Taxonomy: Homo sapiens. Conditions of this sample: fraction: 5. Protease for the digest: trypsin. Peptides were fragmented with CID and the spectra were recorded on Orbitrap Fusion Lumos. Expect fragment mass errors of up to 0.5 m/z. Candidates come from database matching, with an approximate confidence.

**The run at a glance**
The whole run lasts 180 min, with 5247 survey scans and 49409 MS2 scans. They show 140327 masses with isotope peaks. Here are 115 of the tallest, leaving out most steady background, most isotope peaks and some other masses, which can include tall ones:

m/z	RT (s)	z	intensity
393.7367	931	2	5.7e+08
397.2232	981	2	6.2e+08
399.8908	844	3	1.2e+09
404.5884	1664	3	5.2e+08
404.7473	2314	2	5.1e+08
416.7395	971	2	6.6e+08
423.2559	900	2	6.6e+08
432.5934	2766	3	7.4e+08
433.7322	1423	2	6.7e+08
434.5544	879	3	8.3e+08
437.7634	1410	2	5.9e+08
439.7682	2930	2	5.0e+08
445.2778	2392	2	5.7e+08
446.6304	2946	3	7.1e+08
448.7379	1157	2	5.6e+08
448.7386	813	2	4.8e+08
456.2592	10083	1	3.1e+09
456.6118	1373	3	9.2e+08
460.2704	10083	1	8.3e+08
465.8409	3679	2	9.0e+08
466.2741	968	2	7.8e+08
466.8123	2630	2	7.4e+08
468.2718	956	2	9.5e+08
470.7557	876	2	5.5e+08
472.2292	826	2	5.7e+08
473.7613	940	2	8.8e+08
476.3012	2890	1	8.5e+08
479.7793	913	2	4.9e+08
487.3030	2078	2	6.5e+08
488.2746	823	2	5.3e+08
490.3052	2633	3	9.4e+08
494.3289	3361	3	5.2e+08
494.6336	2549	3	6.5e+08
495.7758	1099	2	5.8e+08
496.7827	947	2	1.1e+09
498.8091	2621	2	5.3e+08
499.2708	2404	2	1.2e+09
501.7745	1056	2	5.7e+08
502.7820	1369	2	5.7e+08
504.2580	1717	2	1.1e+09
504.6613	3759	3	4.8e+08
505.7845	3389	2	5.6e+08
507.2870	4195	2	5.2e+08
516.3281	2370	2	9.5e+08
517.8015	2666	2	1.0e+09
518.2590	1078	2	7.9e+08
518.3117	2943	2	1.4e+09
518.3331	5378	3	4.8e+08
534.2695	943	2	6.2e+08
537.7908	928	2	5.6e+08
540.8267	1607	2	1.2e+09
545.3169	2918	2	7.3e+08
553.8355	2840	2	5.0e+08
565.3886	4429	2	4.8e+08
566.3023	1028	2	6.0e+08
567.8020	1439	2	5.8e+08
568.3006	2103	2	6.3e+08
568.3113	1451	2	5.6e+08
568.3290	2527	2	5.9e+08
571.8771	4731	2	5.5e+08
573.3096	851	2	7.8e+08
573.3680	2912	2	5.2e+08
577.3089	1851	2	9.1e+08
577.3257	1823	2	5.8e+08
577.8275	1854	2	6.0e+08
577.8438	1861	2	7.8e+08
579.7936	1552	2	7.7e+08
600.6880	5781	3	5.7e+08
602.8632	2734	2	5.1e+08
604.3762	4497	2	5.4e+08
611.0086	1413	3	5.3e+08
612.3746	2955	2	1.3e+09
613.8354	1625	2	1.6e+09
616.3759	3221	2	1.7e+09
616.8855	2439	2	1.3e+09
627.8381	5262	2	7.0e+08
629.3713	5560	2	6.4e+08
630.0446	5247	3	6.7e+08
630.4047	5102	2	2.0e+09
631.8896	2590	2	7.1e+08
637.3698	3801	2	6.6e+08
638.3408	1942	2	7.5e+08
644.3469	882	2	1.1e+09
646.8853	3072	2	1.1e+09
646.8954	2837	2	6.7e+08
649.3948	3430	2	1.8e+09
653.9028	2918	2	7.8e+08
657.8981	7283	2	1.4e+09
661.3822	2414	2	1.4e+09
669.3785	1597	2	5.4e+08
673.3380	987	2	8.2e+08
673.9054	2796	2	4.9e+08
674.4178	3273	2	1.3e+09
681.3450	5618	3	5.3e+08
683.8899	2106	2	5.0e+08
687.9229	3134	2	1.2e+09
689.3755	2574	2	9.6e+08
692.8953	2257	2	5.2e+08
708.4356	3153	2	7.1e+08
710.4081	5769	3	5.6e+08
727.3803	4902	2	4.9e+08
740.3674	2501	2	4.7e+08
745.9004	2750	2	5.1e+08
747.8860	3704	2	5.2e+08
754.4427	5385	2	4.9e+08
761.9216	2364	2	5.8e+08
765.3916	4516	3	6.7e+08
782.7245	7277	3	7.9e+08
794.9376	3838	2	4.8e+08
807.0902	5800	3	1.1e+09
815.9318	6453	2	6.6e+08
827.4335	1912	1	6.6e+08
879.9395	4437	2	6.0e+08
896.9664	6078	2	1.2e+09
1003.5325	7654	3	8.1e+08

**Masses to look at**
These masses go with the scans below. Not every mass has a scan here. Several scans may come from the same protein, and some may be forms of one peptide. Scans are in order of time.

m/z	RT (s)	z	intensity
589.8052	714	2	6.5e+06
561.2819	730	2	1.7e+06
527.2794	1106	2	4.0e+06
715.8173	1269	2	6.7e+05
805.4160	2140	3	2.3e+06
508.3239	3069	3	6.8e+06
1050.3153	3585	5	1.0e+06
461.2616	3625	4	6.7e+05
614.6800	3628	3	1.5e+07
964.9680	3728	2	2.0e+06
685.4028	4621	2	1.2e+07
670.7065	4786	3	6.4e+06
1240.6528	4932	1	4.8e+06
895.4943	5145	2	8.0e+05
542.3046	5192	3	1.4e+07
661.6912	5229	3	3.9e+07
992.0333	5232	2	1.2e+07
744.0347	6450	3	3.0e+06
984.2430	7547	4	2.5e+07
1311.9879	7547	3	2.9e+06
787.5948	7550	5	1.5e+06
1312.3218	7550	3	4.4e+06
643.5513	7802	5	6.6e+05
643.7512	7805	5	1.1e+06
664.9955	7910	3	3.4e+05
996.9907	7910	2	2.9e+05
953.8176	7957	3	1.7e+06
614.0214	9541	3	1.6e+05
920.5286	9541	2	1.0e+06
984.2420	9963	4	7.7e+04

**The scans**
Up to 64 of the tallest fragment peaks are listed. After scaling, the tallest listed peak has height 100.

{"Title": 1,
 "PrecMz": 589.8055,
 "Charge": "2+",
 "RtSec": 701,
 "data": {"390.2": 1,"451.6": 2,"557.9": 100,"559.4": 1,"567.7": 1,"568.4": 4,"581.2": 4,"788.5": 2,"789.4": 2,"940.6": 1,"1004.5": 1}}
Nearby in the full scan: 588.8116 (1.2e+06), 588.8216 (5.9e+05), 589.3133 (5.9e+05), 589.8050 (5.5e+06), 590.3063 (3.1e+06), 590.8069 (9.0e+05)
Sequence: [TMT6plex]-AQM[Oxidation]PTTER, 0.60
Marked peaks: 1004.5 b7+

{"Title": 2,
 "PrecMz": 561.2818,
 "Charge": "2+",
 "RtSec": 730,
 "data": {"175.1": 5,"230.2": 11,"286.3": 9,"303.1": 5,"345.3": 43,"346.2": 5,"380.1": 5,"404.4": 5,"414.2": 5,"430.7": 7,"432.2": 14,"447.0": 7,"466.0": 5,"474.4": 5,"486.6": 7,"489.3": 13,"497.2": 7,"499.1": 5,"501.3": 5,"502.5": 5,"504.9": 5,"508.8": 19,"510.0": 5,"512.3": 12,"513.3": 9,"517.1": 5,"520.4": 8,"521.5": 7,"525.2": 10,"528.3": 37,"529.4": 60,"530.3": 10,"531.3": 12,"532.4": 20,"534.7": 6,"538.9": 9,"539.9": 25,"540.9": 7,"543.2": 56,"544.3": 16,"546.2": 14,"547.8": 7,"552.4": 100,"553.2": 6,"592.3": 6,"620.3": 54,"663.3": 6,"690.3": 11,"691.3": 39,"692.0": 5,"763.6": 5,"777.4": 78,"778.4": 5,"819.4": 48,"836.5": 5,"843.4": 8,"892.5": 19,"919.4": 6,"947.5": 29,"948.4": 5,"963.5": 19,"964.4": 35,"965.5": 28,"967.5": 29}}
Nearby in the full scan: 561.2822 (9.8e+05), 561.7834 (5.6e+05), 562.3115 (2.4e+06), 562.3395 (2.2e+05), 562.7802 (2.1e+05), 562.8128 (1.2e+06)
Sequence: [TMT6plex]-DSGMAQQR, 0.99
Marked peaks: 175.1 y1+ +R, 303.1 y2+ +Q, 690.3 y6+, 777.4 y7+ +S, 345.3 b1+ +[TMT6plex]-D, 432.2 b2+ +S, 489.3 b3+ +G, 620.3 b4+ +M, 691.3 b5+ +A, 819.4 b6+ +Q, 947.5 b7+ +Q, 404.4 a2+, 919.4 a7+, 552.4 parent-H2O++, 778.4 y7+ M+1, 948.4 b7+ M+1

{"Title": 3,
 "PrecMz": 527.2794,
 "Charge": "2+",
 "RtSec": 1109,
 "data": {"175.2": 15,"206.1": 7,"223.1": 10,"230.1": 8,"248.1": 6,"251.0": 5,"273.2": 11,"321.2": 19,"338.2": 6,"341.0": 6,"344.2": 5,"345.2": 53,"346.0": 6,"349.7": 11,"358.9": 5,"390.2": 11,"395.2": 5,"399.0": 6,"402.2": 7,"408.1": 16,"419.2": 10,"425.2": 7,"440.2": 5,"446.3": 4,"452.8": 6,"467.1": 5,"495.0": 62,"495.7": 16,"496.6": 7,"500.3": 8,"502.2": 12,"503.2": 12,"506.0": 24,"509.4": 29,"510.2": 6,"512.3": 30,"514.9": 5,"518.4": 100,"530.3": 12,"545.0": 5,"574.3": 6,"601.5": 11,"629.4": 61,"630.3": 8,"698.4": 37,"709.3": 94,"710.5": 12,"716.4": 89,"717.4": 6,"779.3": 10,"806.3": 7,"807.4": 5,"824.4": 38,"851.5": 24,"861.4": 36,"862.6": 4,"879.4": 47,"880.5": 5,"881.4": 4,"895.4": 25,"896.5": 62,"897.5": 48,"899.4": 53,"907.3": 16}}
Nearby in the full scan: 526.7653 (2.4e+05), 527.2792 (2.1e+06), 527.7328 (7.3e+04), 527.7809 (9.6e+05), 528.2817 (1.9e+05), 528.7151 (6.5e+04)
Sequence: [TMT6plex]-DGQVSYR, 0.99
Marked peaks: 175.2 y1+ +R, 338.2 y2+ +Y, 425.2 y3+ +S, 709.3 y6+ +GQV, 345.2 b1+ +[TMT6plex]-D, 402.2 b2+ +G, 530.3 b3+ +Q, 629.4 b4+ +V, 716.4 b5+ +S, 879.4 b6+ +Y, 321.2 y2-NH3+, 408.1 y3-NH3+, 512.3 b3-H2O+, 698.4 b5-H2O+, 861.4 b6-H2O+, 502.2 a3+, 518.4 parent-H2O++, 630.3 b4+ M+1, 710.5 y6+ M+1, 717.4 b5+ M+1, 862.6 b6-H2O+ M+1, 880.5 b6+ M+1

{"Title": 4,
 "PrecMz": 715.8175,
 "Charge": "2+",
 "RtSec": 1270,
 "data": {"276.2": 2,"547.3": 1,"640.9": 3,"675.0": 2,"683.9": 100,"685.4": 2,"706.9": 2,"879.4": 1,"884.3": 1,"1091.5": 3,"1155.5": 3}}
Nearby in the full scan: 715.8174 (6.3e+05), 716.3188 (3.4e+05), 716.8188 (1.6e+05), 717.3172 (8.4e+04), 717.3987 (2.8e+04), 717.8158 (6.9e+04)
Sequence: [TMT6plex]-GMETC[Carbamidomethyl]AM[Oxidation]ETR, 0.90
Marked peaks: 276.2 y2+ +TR, 547.3 b3+ +[TMT6plex]-GME, 879.4 b6+ +TC[Carbamidomethyl]A, 1155.5 b8+ +M[Oxidation]E, 706.9 parent-H2O++

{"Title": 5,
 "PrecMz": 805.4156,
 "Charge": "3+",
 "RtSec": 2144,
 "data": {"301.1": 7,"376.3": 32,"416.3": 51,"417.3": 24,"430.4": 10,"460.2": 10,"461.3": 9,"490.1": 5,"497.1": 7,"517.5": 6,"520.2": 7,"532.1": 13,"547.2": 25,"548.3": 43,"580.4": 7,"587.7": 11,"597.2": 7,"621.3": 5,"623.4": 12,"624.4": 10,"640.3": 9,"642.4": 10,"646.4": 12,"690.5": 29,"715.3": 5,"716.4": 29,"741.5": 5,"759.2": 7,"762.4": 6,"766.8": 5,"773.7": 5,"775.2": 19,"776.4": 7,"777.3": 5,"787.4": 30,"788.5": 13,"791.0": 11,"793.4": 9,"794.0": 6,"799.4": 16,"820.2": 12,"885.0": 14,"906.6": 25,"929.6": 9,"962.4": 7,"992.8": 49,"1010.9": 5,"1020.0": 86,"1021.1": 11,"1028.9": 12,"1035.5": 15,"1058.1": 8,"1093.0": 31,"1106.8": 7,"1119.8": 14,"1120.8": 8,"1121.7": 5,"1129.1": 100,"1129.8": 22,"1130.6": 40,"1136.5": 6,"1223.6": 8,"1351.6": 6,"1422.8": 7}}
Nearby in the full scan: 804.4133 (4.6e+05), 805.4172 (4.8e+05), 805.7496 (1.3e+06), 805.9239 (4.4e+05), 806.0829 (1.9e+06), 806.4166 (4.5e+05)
Sequence: [TMT6plex]-AESEEMETSQAGSK[TMT6plex]DK[TMT6plex], 0.99
Marked peaks: 376.3 y1+ +K[TMT6plex], 497.1 y5++, 640.3 y8++ +SQA, 690.5 y9++ +T, 885.0 y12++ +EME, 301.1 b1+ +[TMT6plex]-A, 430.4 b2+ +E, 517.5 b3+ +S, 646.4 b4+ +E, 906.6 b6+ +EM, 1035.5 b7+ +E, 1136.5 b8+ +T, 1223.6 b9+ +S, 1351.6 b10+ +Q, 1422.8 b11+ +A, 962.4 b14++ +GSK[TMT6plex], 1020.0 b15++ +D, 775.2 b5+ or b13-H2O++, 992.8 y5+ or y14++, 799.4 parent-H2O+++

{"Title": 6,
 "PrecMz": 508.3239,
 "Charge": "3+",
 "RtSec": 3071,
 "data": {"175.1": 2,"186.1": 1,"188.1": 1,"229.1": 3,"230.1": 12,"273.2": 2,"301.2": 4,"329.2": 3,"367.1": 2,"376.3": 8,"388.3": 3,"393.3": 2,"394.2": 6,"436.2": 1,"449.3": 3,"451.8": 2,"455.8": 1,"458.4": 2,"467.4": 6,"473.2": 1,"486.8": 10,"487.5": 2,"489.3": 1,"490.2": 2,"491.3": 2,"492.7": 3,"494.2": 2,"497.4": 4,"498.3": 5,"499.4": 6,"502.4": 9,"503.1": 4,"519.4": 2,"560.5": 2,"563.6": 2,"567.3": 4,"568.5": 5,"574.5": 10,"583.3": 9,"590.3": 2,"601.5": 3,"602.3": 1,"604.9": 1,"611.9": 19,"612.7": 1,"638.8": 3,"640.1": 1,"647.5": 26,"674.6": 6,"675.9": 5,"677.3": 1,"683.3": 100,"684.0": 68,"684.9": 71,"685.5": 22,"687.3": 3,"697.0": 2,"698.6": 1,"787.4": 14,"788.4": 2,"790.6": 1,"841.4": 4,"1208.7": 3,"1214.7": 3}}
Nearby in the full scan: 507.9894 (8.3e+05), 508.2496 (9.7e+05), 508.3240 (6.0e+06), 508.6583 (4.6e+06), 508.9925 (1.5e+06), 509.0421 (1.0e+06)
Sequence: [TMT6plex]-ASMASLK[TMT6plex]K[TMT6plex], 0.90
Marked peaks: 376.3 y1+ +K[TMT6plex], 467.4 y4++ +SLK[TMT6plex], 568.5 y6++ +MA, 611.9 y7++ +S, 301.2 b1+ +[TMT6plex]-A, 388.3 b2+ +S, 590.3 b4+ +MA, 574.5 b7++ +SLK[TMT6plex], 458.4 y4-H2O++, 273.2 a1+, 502.4 parent-H2O+++

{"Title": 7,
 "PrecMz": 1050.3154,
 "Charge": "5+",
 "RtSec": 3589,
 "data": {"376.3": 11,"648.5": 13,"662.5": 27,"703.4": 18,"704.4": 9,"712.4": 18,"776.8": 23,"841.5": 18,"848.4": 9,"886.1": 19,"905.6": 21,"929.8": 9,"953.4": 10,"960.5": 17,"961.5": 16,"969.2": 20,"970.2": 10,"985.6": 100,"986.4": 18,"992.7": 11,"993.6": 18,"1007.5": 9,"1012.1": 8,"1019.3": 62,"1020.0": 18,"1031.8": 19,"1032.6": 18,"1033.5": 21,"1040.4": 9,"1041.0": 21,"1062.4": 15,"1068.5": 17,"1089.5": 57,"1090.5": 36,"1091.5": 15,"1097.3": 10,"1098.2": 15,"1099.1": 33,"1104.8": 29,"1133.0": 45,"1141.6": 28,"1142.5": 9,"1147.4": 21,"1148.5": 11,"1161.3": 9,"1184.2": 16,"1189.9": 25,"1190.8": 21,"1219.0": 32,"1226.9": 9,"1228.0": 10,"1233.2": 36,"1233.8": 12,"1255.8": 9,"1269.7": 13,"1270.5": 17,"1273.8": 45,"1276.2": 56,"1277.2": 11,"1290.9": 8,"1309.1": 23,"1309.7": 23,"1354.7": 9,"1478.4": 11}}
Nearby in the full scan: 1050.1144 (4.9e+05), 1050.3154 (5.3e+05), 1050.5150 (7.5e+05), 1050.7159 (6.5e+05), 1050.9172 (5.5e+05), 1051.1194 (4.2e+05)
Sequence: [TMT6plex]-MQVDQEEPHVEEQQQQTPAENK[TMT6plex]AESEEMETSQAGSK[TMT6plex]DK[TMT6plex] isolated at M+1, 0.45; [TMT6plex]-MQVDQ[Deamidated]EEPHVEEQQQQTPAENK[TMT6plex]AESEEMETSQAGSK[TMT6plex]DK[TMT6plex], 0.20; [TMT6plex]-MQ[Deamidated]VDQEEPHVEEQQQQTPAENK[TMT6plex]AESEEMETSQAGSK[TMT6plex]DK[TMT6plex], 0.20
The extra dalton could be deamidation or an isotope peak.
Marked peaks, assuming the first: 376.3 y1+ +K[TMT6plex], 848.4 y3+ +K[TMT6plex]D, 992.7 y5+ +GS, 985.6 y21+++, 1019.3 y22+++ +T, 1189.9 y26+++, 703.4 b4+, 960.5 b6+ +QE, 1089.5 b7+ +E, 662.5 b9++ +PH, 969.2 b14++, 1097.3 b16++ +QQ, 704.4 b4+ M+1, 1090.5 b7+ M+1

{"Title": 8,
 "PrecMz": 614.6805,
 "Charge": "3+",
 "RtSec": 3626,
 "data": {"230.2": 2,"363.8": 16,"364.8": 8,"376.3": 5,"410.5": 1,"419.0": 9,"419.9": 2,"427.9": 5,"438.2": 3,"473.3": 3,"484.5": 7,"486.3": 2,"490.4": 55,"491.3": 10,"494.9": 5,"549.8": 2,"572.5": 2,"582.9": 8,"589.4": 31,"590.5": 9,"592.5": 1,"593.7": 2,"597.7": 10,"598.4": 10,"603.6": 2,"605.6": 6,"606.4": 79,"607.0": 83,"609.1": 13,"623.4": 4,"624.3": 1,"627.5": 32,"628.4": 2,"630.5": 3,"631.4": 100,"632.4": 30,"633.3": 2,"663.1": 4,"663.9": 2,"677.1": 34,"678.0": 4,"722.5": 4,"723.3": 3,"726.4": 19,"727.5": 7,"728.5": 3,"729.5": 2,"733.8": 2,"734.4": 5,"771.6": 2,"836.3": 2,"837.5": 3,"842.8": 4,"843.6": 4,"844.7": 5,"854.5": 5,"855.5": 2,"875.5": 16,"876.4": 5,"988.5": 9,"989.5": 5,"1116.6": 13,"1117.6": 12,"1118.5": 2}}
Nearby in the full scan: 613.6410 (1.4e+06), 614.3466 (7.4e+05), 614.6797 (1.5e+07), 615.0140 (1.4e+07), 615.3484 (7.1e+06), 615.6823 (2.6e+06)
Sequence: [TMT6plex]-ASQDPFLQHVNK[TMT6plex], 0.99
Marked peaks: 376.3 y1+ +K[TMT6plex], 490.4 y2+ +N, 589.4 y3+ +V, 726.4 y4+ +H, 363.8 y4++, 854.5 y5+ +Q, 427.9 y5++, 484.5 y6++ +L, 606.4 y8++ +PF, 771.6 y11++ +SQD, 631.4 b4+, 875.5 b6+ +PF, 438.2 b6++, 988.5 b7+ +L, 494.9 b7++, 1116.6 b8+ +Q, 627.5 b9++ +H, 677.1 b10++ +V, 473.3 y2-NH3+, 837.5 y5-NH3+, 609.1 parent-H2O+++, 491.3 y2+ M+1, 590.5 y3+ M+1, 632.4 b4+ M+1, 727.5 y4+ M+1, 855.5 y5+ M+1, 876.4 b6+ M+1, 989.5 b7+ M+1

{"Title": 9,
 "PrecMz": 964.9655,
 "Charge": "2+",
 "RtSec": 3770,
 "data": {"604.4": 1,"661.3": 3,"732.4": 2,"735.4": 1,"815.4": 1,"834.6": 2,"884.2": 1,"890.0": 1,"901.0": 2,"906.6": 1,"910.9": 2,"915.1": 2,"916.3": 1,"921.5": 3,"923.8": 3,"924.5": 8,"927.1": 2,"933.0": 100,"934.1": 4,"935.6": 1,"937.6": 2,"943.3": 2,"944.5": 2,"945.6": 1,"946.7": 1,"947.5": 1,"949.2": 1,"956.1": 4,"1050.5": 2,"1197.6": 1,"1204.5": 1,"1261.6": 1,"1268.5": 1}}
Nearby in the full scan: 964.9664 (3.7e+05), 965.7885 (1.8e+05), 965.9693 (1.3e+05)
Sequence: [TMT6plex]-STNEAM[Oxidation]EWMNNK[TMT6plex], 0.90
Marked peaks: 921.5 y5+, 661.3 b4+, 732.4 b5+ +A, 956.1 parent-H2O++

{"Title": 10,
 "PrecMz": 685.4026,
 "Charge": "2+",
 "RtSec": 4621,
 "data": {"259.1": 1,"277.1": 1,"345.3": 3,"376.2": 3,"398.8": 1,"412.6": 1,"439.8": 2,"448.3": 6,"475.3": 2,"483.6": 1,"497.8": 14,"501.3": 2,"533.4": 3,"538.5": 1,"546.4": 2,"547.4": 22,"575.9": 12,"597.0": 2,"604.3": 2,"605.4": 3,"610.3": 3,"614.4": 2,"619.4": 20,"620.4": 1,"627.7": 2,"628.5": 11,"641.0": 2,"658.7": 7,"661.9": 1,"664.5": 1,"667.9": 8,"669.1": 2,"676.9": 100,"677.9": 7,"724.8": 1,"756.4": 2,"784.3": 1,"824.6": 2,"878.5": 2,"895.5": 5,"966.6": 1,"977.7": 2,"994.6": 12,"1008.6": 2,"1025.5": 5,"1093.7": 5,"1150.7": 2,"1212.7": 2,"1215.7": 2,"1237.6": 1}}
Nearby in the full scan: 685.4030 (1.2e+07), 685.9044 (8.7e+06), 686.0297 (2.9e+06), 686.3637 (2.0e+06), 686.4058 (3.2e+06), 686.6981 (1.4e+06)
Sequence: [TMT6plex]-DRLPLAVVGSN, 0.99
Marked peaks: 277.1 y3+ +GSN, 376.2 y4+ +V, 756.4 y8+, 1025.5 y10+ +RL, 345.3 b1+ +[TMT6plex]-D, 614.4 b3+ +RL, 895.5 b6+ +PLA, 448.3 b6++, 994.6 b7+ +V, 497.8 b7++, 1093.7 b8+ +V, 547.4 b8++, 1150.7 b9+ +G, 575.9 b9++, 619.4 b10++ +S, 676.9 parent-H2O++

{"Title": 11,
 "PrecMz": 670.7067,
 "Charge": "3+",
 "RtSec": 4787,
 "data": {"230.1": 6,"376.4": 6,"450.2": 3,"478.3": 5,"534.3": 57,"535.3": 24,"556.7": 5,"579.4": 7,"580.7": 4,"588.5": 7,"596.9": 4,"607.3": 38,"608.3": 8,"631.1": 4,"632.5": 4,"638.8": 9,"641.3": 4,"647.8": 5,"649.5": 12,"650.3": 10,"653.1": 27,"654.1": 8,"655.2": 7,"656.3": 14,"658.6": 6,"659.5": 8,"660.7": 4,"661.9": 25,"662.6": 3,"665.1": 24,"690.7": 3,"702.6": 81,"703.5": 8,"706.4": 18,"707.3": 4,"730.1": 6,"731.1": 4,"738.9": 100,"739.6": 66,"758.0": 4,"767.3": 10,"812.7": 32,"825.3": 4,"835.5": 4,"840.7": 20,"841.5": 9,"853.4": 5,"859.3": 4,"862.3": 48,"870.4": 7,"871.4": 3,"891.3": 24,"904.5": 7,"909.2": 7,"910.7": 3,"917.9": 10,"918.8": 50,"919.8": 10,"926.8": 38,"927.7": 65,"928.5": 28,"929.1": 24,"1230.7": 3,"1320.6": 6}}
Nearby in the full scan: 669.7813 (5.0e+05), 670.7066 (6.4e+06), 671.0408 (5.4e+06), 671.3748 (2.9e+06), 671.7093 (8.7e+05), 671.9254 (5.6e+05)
Sequence: [TMT6plex]-TFEPNK[TMT6plex]EGDFVLR, 0.99
Marked peaks: 534.3 y4+, 649.5 y5+ +D, 706.4 y6+ +G, 835.5 y7+ +E, 596.9 y8++ +K[TMT6plex], 702.6 y10++ +PN, 767.3 y11++ +E, 840.7 y12++ +F, 478.3 b2+ +[TMT6plex]-TF, 607.3 b3+ +E, 653.1 b7++, 738.9 b9++ +GD, 812.7 b10++ +F, 862.3 b11++ +V, 918.8 b12++ +L, 665.1 parent-H2O+++, 535.3 y4+ M+1, 608.3 b3+ M+1, 707.3 y6+ M+1

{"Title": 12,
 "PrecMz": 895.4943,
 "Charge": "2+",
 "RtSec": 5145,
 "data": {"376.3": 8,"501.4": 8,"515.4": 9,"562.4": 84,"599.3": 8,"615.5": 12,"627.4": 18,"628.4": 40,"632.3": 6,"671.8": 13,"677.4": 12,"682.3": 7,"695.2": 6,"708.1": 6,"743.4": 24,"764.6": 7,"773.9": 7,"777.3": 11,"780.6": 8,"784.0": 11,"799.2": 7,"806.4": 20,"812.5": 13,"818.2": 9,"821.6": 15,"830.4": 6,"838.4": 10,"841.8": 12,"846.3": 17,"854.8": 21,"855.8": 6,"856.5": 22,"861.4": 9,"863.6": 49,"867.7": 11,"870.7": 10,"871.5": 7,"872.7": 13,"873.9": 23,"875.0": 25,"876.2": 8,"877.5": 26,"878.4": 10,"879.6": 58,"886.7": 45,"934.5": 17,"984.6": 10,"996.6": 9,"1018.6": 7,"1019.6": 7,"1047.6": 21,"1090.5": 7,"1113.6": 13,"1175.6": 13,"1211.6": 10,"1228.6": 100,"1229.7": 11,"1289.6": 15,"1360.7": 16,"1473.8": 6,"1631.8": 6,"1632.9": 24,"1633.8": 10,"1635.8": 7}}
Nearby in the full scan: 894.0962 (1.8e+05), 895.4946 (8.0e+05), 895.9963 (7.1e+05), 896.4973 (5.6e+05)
Sequence: [TMT6plex]-SIANQIQEDWK[TMT6plex], 0.99
Marked peaks: 376.3 y1+ +K[TMT6plex], 562.4 y2+ +W, 677.4 y3+ +D, 806.4 y4+ +E, 934.5 y5+ +Q, 1047.6 y6+ +I, 1175.6 y7+ +Q, 1289.6 y8+ +N, 1360.7 y9+ +A, 1473.8 y10+ +I, 501.4 b3+ +[TMT6plex]-SIA, 615.5 b4+ +N, 743.4 b5+ +Q, 856.5 b6+ +I, 984.6 b7+ +Q, 1113.6 b8+ +E, 1228.6 b9+ +D, 515.4 y6-H2O++, 1211.6 b9-NH3+, 886.7 parent-H2O++, 1229.7 b9+ M+1

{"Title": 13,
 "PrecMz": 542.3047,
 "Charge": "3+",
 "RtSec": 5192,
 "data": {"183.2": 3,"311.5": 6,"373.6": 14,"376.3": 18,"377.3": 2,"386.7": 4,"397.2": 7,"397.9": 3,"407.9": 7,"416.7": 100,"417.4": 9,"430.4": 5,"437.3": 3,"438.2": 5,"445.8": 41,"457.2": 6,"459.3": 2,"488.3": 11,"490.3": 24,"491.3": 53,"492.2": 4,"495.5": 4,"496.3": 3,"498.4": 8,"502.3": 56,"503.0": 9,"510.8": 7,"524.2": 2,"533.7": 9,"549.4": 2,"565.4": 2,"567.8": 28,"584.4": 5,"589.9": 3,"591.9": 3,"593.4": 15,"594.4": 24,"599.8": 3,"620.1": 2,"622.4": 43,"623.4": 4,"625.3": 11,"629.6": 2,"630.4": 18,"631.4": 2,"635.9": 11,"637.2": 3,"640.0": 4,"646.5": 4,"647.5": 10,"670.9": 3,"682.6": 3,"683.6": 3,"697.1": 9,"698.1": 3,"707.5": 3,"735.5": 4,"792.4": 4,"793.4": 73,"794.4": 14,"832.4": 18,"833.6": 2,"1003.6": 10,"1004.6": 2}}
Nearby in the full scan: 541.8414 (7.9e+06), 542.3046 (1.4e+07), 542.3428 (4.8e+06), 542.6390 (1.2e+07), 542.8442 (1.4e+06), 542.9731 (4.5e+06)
Sequence: [TMT6plex]-SAEIYPIMDK[TMT6plex], 0.99
Marked peaks: 376.3 y1+ +K[TMT6plex], 491.3 y2+ +D, 622.4 y3+ +M, 735.5 y4+ +I, 832.4 y5+ +P, 416.7 y5++, 498.4 y6++ +Y, 630.4 b4+, 793.4 b5+ +Y, 397.2 b5++, 445.8 b6++ +P, 1003.6 b7+ +I, 502.3 b7++, 567.8 b8++ +M, 625.3 b9++ +D, 377.3 y1+ M+1, 492.2 y2+ M+1, 623.4 y3+ M+1, 631.4 b4+ M+1, 794.4 b5+ M+1, 833.6 y5+ M+1, 1004.6 b7+ M+1

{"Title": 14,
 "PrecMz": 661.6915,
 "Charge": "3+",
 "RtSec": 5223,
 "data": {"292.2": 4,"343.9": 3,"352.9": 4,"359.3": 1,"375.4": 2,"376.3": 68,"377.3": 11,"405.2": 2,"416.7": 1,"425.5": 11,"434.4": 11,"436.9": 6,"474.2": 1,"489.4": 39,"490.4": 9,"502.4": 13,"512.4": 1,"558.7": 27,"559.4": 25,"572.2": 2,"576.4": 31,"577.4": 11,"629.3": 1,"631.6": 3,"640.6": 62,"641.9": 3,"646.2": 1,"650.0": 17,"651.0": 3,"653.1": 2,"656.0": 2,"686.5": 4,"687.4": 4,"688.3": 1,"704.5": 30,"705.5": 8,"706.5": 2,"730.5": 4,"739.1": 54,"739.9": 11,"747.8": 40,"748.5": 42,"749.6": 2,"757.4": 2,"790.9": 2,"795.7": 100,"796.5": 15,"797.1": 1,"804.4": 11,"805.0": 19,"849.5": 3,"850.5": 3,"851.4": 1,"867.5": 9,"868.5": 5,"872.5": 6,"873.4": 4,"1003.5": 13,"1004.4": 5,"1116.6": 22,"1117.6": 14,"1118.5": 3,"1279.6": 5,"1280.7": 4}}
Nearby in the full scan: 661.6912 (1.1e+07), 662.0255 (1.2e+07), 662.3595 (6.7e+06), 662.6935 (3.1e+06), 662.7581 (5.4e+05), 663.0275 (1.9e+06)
Sequence: [TMT6plex]-NVEGQDMLYQSLK[TMT6plex], 0.99
Marked peaks: 376.3 y1+ +K[TMT6plex], 489.4 y2+ +L, 576.4 y3+ +S, 704.5 y4+ +Q, 352.9 y4++, 867.5 y5+ +Y, 434.4 y5++, 572.2 b3+ +[TMT6plex]-NVE, 757.4 b5+ +GQ, 872.5 b6+ +D, 436.9 b6++, 1003.5 b7+ +M, 502.4 b7++, 1116.6 b8+ +L, 558.7 b8++, 1279.6 b9+ +Y, 640.6 b9++, 747.8 b11++ +QS, 804.4 b12++ +L, 686.5 y4-H2O+, 849.5 y5-H2O+, 631.6 b9-H2O++, 739.1 b11-H2O++, 795.7 b12-H2O++, 377.3 y1+ M+1, 490.4 y2+ M+1, 577.4 y3+ M+1, 705.5 y4+ M+1, 868.5 y5+ M+1, 873.4 b6+ M+1, 1004.4 b7+ M+1, 1117.6 b8+ M+1, 1280.7 b9+ M+1

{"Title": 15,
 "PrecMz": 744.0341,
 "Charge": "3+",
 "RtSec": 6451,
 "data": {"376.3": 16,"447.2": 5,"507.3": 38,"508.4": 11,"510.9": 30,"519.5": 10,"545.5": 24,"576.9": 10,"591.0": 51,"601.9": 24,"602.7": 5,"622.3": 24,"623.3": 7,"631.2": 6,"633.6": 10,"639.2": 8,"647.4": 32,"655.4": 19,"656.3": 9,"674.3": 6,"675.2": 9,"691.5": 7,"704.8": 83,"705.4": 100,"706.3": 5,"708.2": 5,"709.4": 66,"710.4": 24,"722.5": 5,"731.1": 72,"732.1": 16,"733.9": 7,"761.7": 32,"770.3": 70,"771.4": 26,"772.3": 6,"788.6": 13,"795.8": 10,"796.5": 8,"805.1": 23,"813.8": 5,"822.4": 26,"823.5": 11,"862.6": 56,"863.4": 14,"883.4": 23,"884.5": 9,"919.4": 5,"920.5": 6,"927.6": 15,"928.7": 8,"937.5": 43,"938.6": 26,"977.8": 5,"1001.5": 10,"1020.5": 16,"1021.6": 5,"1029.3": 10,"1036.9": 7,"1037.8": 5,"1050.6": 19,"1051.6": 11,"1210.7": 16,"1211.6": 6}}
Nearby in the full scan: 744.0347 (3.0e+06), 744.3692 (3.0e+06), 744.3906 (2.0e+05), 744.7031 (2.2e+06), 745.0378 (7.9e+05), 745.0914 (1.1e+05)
Sequence: [TMT6plex]-FYDDLHC[Carbamidomethyl]IDISDMK[TMT6plex], 0.99
Marked peaks: 376.3 y1+ +K[TMT6plex], 507.3 y2+ +M, 622.3 y3+ +D, 709.4 y4+ +S, 822.4 y5+ +I, 937.5 y6+ +D, 1050.6 y7+ +I, 1210.7 y8+ +C[Carbamidomethyl], 674.3 y9++ +H, 731.1 y10++ +L, 788.6 y11++ +D, 927.6 y13++ +YD, 655.4 b3+ +[TMT6plex]-FYD, 770.3 b4+ +D, 883.4 b5+ +L, 1020.5 b6+ +H, 510.9 b6++, 591.0 b7++ +C[Carbamidomethyl], 647.4 b8++ +I, 704.8 b9++ +D, 761.7 b10++ +I, 805.1 b11++ +S, 862.6 b12++ +D, 920.5 y6-NH3+, 508.4 y2+ M+1, 623.3 y3+ M+1, 656.3 b3+ M+1, 710.4 y4+ M+1, 771.4 b4+ M+1, 823.5 y5+ M+1, 884.5 b5+ M+1, 938.6 y6+ M+1, 1021.6 b6+ M+1, 1051.6 y7+ M+1, 1211.6 y8+ M+1

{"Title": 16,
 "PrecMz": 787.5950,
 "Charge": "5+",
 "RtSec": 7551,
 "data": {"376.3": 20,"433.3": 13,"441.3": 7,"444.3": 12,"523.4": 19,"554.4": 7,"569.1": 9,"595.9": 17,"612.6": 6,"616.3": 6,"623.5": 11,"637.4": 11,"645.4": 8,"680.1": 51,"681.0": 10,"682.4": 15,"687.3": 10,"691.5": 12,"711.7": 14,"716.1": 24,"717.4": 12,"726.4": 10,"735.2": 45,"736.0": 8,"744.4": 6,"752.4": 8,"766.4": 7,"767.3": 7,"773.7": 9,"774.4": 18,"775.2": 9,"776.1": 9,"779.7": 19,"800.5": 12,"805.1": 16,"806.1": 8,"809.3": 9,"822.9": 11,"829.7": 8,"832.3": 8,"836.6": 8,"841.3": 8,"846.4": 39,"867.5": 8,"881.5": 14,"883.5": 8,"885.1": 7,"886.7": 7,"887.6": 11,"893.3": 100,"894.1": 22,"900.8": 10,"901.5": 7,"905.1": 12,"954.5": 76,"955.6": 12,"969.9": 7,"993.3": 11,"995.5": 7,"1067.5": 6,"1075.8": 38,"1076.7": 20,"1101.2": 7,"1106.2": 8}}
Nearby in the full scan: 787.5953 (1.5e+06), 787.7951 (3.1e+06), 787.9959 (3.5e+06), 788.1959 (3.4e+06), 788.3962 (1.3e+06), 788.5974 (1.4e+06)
Sequence: [TMT6plex]-SAGTVELDDQIQANLPDEQVLSEEEIDENFK[TMT6plex], 0.90
Marked peaks: 376.3 y1+ +K[TMT6plex], 523.4 y2+ +F, 637.4 y3+ +N, 766.4 y4+ +E, 881.5 y5+ +D, 441.3 y5++, 691.5 y9++, 735.2 y10++ +S, 905.1 y13++ +QVL, 1075.8 y16++ +PDE, 645.4 b5+, 774.4 b6+ +E, 887.6 b7+ +L, 680.1 b11++, 893.3 b15++, 775.2 b6+ M+1

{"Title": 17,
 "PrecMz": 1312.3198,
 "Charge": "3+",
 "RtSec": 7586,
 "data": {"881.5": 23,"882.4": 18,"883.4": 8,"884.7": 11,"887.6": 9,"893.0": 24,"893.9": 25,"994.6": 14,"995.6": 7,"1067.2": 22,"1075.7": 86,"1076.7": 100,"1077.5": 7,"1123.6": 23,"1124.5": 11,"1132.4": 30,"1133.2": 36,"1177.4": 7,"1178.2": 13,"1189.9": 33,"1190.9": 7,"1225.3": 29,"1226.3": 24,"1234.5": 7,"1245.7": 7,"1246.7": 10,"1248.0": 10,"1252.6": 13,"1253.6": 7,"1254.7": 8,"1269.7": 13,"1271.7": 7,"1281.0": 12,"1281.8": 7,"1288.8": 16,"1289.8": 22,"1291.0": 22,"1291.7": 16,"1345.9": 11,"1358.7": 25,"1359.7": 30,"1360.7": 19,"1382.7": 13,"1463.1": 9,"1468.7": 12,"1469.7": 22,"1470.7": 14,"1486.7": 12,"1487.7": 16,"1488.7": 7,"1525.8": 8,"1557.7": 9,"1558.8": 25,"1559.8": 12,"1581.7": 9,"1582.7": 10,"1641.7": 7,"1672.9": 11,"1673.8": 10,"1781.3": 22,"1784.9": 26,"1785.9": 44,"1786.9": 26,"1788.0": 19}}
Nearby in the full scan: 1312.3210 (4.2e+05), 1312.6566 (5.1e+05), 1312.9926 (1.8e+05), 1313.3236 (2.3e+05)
Sequence: [TMT6plex]-SAGTVELDDQIQANLPDEQVLSEEEIDENFK[TMT6plex] isolated at M+1, 0.85; [TMT6plex]-SAGTVELDDQIQANLPDEQVLSEEEIDEN[Deamidated]FK[TMT6plex], 0.05
Marked peaks, assuming the first: 881.5 y5+, 994.6 y6+ +I, 1123.6 y7+ +E, 1252.6 y8+ +E, 1468.7 y10+ +SE, 1581.7 y11+ +L, 1075.7 y16++, 1132.4 y17++ +L, 1288.8 y20++ +QAN, 887.6 b7+, 1245.7 b10+ +DDQ, 1358.7 b11+ +I, 1486.7 b12+ +Q, 1557.7 b13+ +A, 1784.9 b15+ +NL, 893.0 b15++, 1177.4 b20++, 1234.5 y8-H2O+, 1469.7 b12-NH3+, 995.6 y6+ M+1, 1124.5 y7+ M+1, 1253.6 y8+ M+1, 1582.7 y11+ M+1

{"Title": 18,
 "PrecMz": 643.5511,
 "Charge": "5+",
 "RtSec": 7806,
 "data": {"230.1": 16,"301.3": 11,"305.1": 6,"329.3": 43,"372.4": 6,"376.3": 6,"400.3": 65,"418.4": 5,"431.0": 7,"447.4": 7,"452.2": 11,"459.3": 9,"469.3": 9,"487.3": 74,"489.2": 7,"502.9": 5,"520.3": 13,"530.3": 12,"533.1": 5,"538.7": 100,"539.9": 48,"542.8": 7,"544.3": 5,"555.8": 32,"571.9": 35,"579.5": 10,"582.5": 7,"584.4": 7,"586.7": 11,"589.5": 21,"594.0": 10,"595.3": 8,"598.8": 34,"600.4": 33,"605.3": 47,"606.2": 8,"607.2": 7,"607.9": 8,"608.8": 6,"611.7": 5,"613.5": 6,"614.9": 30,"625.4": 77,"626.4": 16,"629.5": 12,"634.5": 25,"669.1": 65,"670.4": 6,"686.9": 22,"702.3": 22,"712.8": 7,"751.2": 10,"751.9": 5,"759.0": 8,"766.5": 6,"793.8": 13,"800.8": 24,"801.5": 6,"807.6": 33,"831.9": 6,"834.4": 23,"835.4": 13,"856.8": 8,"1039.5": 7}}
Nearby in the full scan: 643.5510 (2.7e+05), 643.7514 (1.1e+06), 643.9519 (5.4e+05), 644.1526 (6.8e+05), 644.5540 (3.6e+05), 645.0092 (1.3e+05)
Sequence: [TMT6plex]-DM[Oxidation]ETIGFAVYEVPPELVGQPAVHLK[TMT6plex], 0.99
Marked peaks: 376.3 y1+ +K[TMT6plex], 489.2 y2+ +L, 589.5 y9++, 759.0 y12++ +PEL, 807.6 y13++ +P, 538.7 y13+++, 571.9 y14+++ +V, 614.9 y15+++ +E, 669.1 y16+++ +Y, 702.3 y17+++ +V, 793.8 y20+++ +GFA, 1039.5 b7+, 520.3 b7++, 686.9 b10++ +AVY, 800.8 b12++ +EV

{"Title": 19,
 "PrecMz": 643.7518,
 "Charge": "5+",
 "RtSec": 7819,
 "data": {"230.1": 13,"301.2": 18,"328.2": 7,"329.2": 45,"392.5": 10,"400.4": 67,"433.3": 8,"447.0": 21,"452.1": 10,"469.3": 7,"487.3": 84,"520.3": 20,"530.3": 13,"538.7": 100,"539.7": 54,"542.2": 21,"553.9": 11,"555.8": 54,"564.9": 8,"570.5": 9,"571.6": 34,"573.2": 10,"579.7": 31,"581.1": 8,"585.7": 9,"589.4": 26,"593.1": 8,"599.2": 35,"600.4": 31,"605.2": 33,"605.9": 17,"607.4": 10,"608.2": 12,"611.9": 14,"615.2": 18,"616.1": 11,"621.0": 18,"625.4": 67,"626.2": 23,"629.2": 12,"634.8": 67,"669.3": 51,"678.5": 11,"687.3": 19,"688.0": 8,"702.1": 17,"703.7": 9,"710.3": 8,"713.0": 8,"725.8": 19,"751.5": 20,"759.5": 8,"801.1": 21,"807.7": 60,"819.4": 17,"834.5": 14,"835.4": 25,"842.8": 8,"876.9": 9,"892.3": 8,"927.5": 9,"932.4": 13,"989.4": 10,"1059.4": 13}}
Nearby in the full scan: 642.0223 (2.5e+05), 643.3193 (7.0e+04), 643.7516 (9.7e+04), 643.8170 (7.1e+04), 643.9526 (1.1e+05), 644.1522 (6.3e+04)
Sequence: [TMT6plex]-DM[Oxidation]ETIGFAVYEVPPELVGQPAVHLK[TMT6plex] isolated at M+1, 0.99
Marked peaks: 589.4 y9++, 710.3 y11++ +EL, 807.7 y13++ +PP, 538.7 y13+++, 571.6 y14+++ +V, 669.3 y16+++ +YE, 835.4 b5+, 892.3 b6+ +G, 801.1 b12++, 593.1 a3+

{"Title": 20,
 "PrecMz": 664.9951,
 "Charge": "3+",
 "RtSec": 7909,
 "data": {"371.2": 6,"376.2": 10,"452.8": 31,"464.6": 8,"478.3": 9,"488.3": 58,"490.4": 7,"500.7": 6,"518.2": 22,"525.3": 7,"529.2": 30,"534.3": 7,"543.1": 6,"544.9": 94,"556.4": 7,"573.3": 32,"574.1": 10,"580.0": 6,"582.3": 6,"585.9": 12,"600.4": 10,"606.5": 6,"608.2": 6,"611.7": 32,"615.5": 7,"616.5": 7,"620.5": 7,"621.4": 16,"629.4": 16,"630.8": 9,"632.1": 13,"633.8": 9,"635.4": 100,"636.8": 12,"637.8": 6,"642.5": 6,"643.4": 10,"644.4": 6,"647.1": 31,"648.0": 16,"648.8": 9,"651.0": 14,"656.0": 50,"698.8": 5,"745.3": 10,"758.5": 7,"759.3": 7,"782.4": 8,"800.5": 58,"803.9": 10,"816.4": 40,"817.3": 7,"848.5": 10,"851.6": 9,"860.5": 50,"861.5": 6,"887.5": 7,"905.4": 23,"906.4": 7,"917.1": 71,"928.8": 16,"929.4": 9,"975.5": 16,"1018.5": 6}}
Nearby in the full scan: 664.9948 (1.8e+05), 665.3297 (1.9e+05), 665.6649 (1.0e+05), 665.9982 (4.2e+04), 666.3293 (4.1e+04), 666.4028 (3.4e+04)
Sequence: [TMT6plex]-TDIC[Carbamidomethyl]QGALGDC[Carbamidomethyl]WLLAA, 0.90
Marked peaks: 848.5 y7+, 905.4 y8+ +G, 1018.5 y9+ +L, 975.5 b7+, 544.9 b8++ +L, 630.8 b10++ +GD, 803.9 b12++ +C[Carbamidomethyl]W, 860.5 b13++ +L, 917.1 b14++ +L, 851.6 b13-H2O++, 573.3 y5+ or b9++, 906.4 y8+ M+1

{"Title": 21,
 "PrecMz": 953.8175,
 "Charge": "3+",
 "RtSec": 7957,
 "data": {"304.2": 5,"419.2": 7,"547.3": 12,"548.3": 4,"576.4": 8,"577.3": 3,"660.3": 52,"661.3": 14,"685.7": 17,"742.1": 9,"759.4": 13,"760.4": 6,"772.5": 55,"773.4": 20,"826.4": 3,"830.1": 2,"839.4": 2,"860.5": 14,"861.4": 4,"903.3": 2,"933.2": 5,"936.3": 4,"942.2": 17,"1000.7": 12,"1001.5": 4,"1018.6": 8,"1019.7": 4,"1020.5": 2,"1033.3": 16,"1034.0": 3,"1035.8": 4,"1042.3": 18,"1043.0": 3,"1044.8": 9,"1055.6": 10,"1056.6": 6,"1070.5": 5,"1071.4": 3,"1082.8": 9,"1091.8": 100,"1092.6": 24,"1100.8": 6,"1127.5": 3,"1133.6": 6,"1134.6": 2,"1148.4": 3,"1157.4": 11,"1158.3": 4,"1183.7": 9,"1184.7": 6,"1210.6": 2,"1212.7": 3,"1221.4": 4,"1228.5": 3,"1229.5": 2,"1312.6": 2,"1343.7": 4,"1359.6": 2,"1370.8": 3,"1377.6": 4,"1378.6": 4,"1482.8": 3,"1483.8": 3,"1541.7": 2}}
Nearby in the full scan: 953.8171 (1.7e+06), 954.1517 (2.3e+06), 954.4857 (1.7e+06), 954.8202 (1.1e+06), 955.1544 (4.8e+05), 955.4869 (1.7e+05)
Sequence: [TMT6plex]-AFGAPVPSVQWLDEDGTTVLQDER, 0.99
Marked peaks: 304.2 y2+ +ER, 419.2 y3+ +D, 547.3 y4+ +Q, 660.3 y5+ +L, 759.4 y6+ +V, 860.5 y7+ +T, 1018.6 y9+ +GT, 1133.6 y10+ +D, 1377.6 y12+ +DE, 1044.8 y18++, 576.4 b4+, 772.5 b6+ +PV, 1055.6 b9+ +PSV, 1183.7 b10+ +Q, 1482.8 b12+ +WL, 742.1 b12++, 1000.7 b17++, 1157.4 b20++ +TVL, 1359.6 y12-H2O+, 1042.3 b18-H2O++, 1091.8 b19-H2O++, 548.3 y4+ M+1, 577.3 b4+ M+1, 661.3 y5+ M+1, 760.4 y6+ M+1, 773.4 b6+ M+1, 861.4 y7+ M+1, 1019.7 y9+ M+1, 1056.6 b9+ M+1, 1134.6 y10+ M+1, 1184.7 b10+ M+1, 1378.6 y12+ M+1, 1483.8 b12+ M+1

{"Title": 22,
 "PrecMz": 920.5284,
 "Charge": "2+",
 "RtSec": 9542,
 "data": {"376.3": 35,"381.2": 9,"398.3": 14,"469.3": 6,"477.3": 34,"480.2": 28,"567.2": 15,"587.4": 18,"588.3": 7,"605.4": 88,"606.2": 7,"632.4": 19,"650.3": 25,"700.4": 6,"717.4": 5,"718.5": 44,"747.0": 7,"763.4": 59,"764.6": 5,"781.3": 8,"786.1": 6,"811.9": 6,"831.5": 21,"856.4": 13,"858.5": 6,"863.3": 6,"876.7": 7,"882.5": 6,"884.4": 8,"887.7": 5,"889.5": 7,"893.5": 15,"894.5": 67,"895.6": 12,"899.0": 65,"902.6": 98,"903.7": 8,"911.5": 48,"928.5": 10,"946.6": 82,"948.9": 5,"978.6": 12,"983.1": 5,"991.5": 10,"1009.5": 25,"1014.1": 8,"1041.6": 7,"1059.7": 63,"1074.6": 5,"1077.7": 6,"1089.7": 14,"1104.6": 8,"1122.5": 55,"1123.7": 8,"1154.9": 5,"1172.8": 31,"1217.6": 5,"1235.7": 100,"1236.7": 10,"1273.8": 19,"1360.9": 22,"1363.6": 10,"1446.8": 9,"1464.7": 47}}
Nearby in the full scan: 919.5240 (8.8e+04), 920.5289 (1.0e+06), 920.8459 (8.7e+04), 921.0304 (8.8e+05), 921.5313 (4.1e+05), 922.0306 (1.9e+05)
Sequence: [TMT6plex]-C[Trioxidation]VSTLLDLIQTK[TMT6plex], 0.90
Marked peaks: 376.3 y1+ +K[TMT6plex], 477.3 y2+ +T, 605.4 y3+ +Q, 718.5 y4+ +I, 831.5 y5+ +L, 946.6 y6+ +D, 1059.7 y7+ +L, 1172.8 y8+ +L, 1273.8 y9+ +T, 1360.9 y10+ +S, 381.2 b1+ +[TMT6plex]-C[Trioxidation], 480.2 b2+ +V, 567.2 b3+ +S, 781.3 b5+ +TL, 894.5 b6+ +L, 1009.5 b7+ +D, 1122.5 b8+ +L, 1235.7 b9+ +I, 1363.6 b10+ +Q, 1464.7 b11+ +T, 700.4 y4-H2O+, 1041.6 y7-H2O+, 1154.9 y8-H2O+, 650.3 b4-H2O+, 763.4 b5-H2O+, 991.5 b7-H2O+, 1104.6 b8-H2O+, 1217.6 b9-H2O+, 1446.8 b11-H2O+, 911.5 parent-H2O++, 764.6 b5-H2O+ M+1, 895.6 b6+ M+1, 1123.7 b8+ M+1, 1236.7 b9+ M+1

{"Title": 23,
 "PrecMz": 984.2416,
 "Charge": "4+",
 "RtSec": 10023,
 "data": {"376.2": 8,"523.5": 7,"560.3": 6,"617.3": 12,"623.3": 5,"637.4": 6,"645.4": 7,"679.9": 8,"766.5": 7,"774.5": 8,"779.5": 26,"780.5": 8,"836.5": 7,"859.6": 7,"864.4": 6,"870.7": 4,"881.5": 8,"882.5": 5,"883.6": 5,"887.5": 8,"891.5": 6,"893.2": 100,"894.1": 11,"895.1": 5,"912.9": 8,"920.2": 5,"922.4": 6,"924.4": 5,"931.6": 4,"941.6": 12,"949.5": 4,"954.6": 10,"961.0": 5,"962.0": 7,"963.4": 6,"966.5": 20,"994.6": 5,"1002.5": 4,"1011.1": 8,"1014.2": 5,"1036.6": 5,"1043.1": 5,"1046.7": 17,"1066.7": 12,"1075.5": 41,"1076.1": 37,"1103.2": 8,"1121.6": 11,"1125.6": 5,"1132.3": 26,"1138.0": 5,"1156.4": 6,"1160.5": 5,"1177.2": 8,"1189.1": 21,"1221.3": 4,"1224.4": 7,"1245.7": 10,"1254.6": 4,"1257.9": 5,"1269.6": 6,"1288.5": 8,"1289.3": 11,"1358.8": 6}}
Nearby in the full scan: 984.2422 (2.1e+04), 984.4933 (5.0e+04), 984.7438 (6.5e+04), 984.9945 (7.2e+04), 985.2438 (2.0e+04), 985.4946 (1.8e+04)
Same neutral mass as scan 16, in a different charge state, but 41 min later. Recurring here: scan 16's b7+, b15++, y1+, y2+, y3+, y4+, y5+ and y16++.
Sequence: [TMT6plex]-SAGTVELDDQIQANLPDEQVLSEEEIDENFK[TMT6plex], 0.99
Marked peaks: 376.2 y1+ +K[TMT6plex], 523.5 y2+ +F, 637.4 y3+ +N, 766.5 y4+ +E, 881.5 y5+ +D, 994.6 y6+ +I, 1075.5 y16++, 1132.3 y17++ +L, 1189.1 y18++ +N, 645.4 b5+, 774.5 b6+ +E, 887.5 b7+ +L, 1002.5 b8+ +D, 1245.7 b10+ +DQ, 1358.8 b11+ +I, 779.5 b13++ +QA, 893.2 b15++ +NL, 941.6 b16++ +P, 1177.2 b20++, 864.4 y5-NH3+, 1066.7 y16-H2O++, 617.3 a5+, 882.5 y5+ M+1

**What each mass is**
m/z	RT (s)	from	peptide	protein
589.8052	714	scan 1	[TMT6plex]-AQM[Oxidation]PTTER (uncertain)	CASP1, if the peptide is right
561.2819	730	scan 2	[TMT6plex]-DSGMAQQR	ATM
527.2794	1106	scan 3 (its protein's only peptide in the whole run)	[TMT6plex]-DGQVSYR	FAT2 (rests on one peptide)
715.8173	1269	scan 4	[TMT6plex]-GMETC[Carbamidomethyl]AM[Oxidation]ETR	CSTF2T
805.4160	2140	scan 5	[TMT6plex]-AESEEMETSQAGSK[TMT6plex]DK[TMT6plex]	HSPA4
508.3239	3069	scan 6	[TMT6plex]-ASMASLK[TMT6plex]K[TMT6plex]	LARP7
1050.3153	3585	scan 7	[TMT6plex]-MQVDQEEPHVEEQQQQTPAENK[TMT6plex]AESEEMETSQAGSK[TMT6plex]DK[TMT6plex] isolated at M+1 (uncertain)	HSPA4
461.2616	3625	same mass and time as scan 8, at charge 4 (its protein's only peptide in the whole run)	[TMT6plex]-ASQDPFLQHVNK[TMT6plex]	UTP25 (rests on one peptide)
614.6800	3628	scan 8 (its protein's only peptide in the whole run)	[TMT6plex]-ASQDPFLQHVNK[TMT6plex]	UTP25 (rests on one peptide)
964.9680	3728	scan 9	[TMT6plex]-STNEAM[Oxidation]EWMNNK[TMT6plex]	HSPA4
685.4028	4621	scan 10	[TMT6plex]-DRLPLAVVGSN	SEPTIN7
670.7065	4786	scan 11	[TMT6plex]-TFEPNK[TMT6plex]EGDFVLR	CAPN1
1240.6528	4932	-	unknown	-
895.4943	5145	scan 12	[TMT6plex]-SIANQIQEDWK[TMT6plex]	ATM
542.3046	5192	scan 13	[TMT6plex]-SAEIYPIMDK[TMT6plex]	CASP1
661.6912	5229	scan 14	[TMT6plex]-NVEGQDMLYQSLK[TMT6plex]	AP1B1 (or a close relative)
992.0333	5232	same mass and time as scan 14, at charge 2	[TMT6plex]-NVEGQDMLYQSLK[TMT6plex]	AP1B1 (or a close relative)
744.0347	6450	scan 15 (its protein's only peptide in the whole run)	[TMT6plex]-FYDDLHC[Carbamidomethyl]IDISDMK[TMT6plex]	RABEPK (rests on one peptide)
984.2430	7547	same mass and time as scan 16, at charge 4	[TMT6plex]-SAGTVELDDQIQANLPDEQVLSEEEIDENFK[TMT6plex]	CAPN1
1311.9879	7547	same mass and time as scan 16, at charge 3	[TMT6plex]-SAGTVELDDQIQANLPDEQVLSEEEIDENFK[TMT6plex]	CAPN1
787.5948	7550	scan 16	[TMT6plex]-SAGTVELDDQIQANLPDEQVLSEEEIDENFK[TMT6plex]	CAPN1
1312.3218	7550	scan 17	[TMT6plex]-SAGTVELDDQIQANLPDEQVLSEEEIDENFK[TMT6plex] isolated at M+1 (modification uncertain)	CAPN1
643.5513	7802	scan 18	[TMT6plex]-DM[Oxidation]ETIGFAVYEVPPELVGQPAVHLK[TMT6plex]	CAPN1
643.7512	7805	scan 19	[TMT6plex]-DM[Oxidation]ETIGFAVYEVPPELVGQPAVHLK[TMT6plex] isolated at M+1	CAPN1
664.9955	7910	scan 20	[TMT6plex]-TDIC[Carbamidomethyl]QGALGDC[Carbamidomethyl]WLLAA	CAPN1 (or a close relative)
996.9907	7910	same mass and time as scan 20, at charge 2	[TMT6plex]-TDIC[Carbamidomethyl]QGALGDC[Carbamidomethyl]WLLAA	CAPN1 (or a close relative)
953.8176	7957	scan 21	[TMT6plex]-AFGAPVPSVQWLDEDGTTVLQDER	L1CAM
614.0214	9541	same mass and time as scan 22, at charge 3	[TMT6plex]-C[Trioxidation]VSTLLDLIQTK[TMT6plex]	AP1B1 (or a close relative)
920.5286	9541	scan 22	[TMT6plex]-C[Trioxidation]VSTLLDLIQTK[TMT6plex]	AP1B1 (or a close relative)
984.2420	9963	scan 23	[TMT6plex]-SAGTVELDDQIQANLPDEQVLSEEEIDENFK[TMT6plex]	CAPN1

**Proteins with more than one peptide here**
- Scans 2 and 12: 2 peptides of Serine-protein kinase ATM (ATM, Q13315). These scans cover residues 1270-1280 and 1305-1312 of its 3056 residues.
- Scans 5, 7 and 9: 3 peptides of Heat shock 70 kDa protein 4 (HSPA4, P34932). These scans cover residues 522-559 and 737-748 of its 840 residues.
- Scans 11, 16, 17, 18, 19, 20 and 23: 4 peptides of Calpain-1 catalytic subunit (CAPN1, P07384). These scans cover residues 105-120, 437-461, 500-512 and 518-548 of its 714 residues. 1 of the peptides could also come from a close relative.
- Scans 14 and 22: 2 peptides of AP-1 complex subunit beta-1 (AP1B1, Q10567). These scans cover residues 391-402 and 889-901 of its 949 residues. Each could also come from a close relative.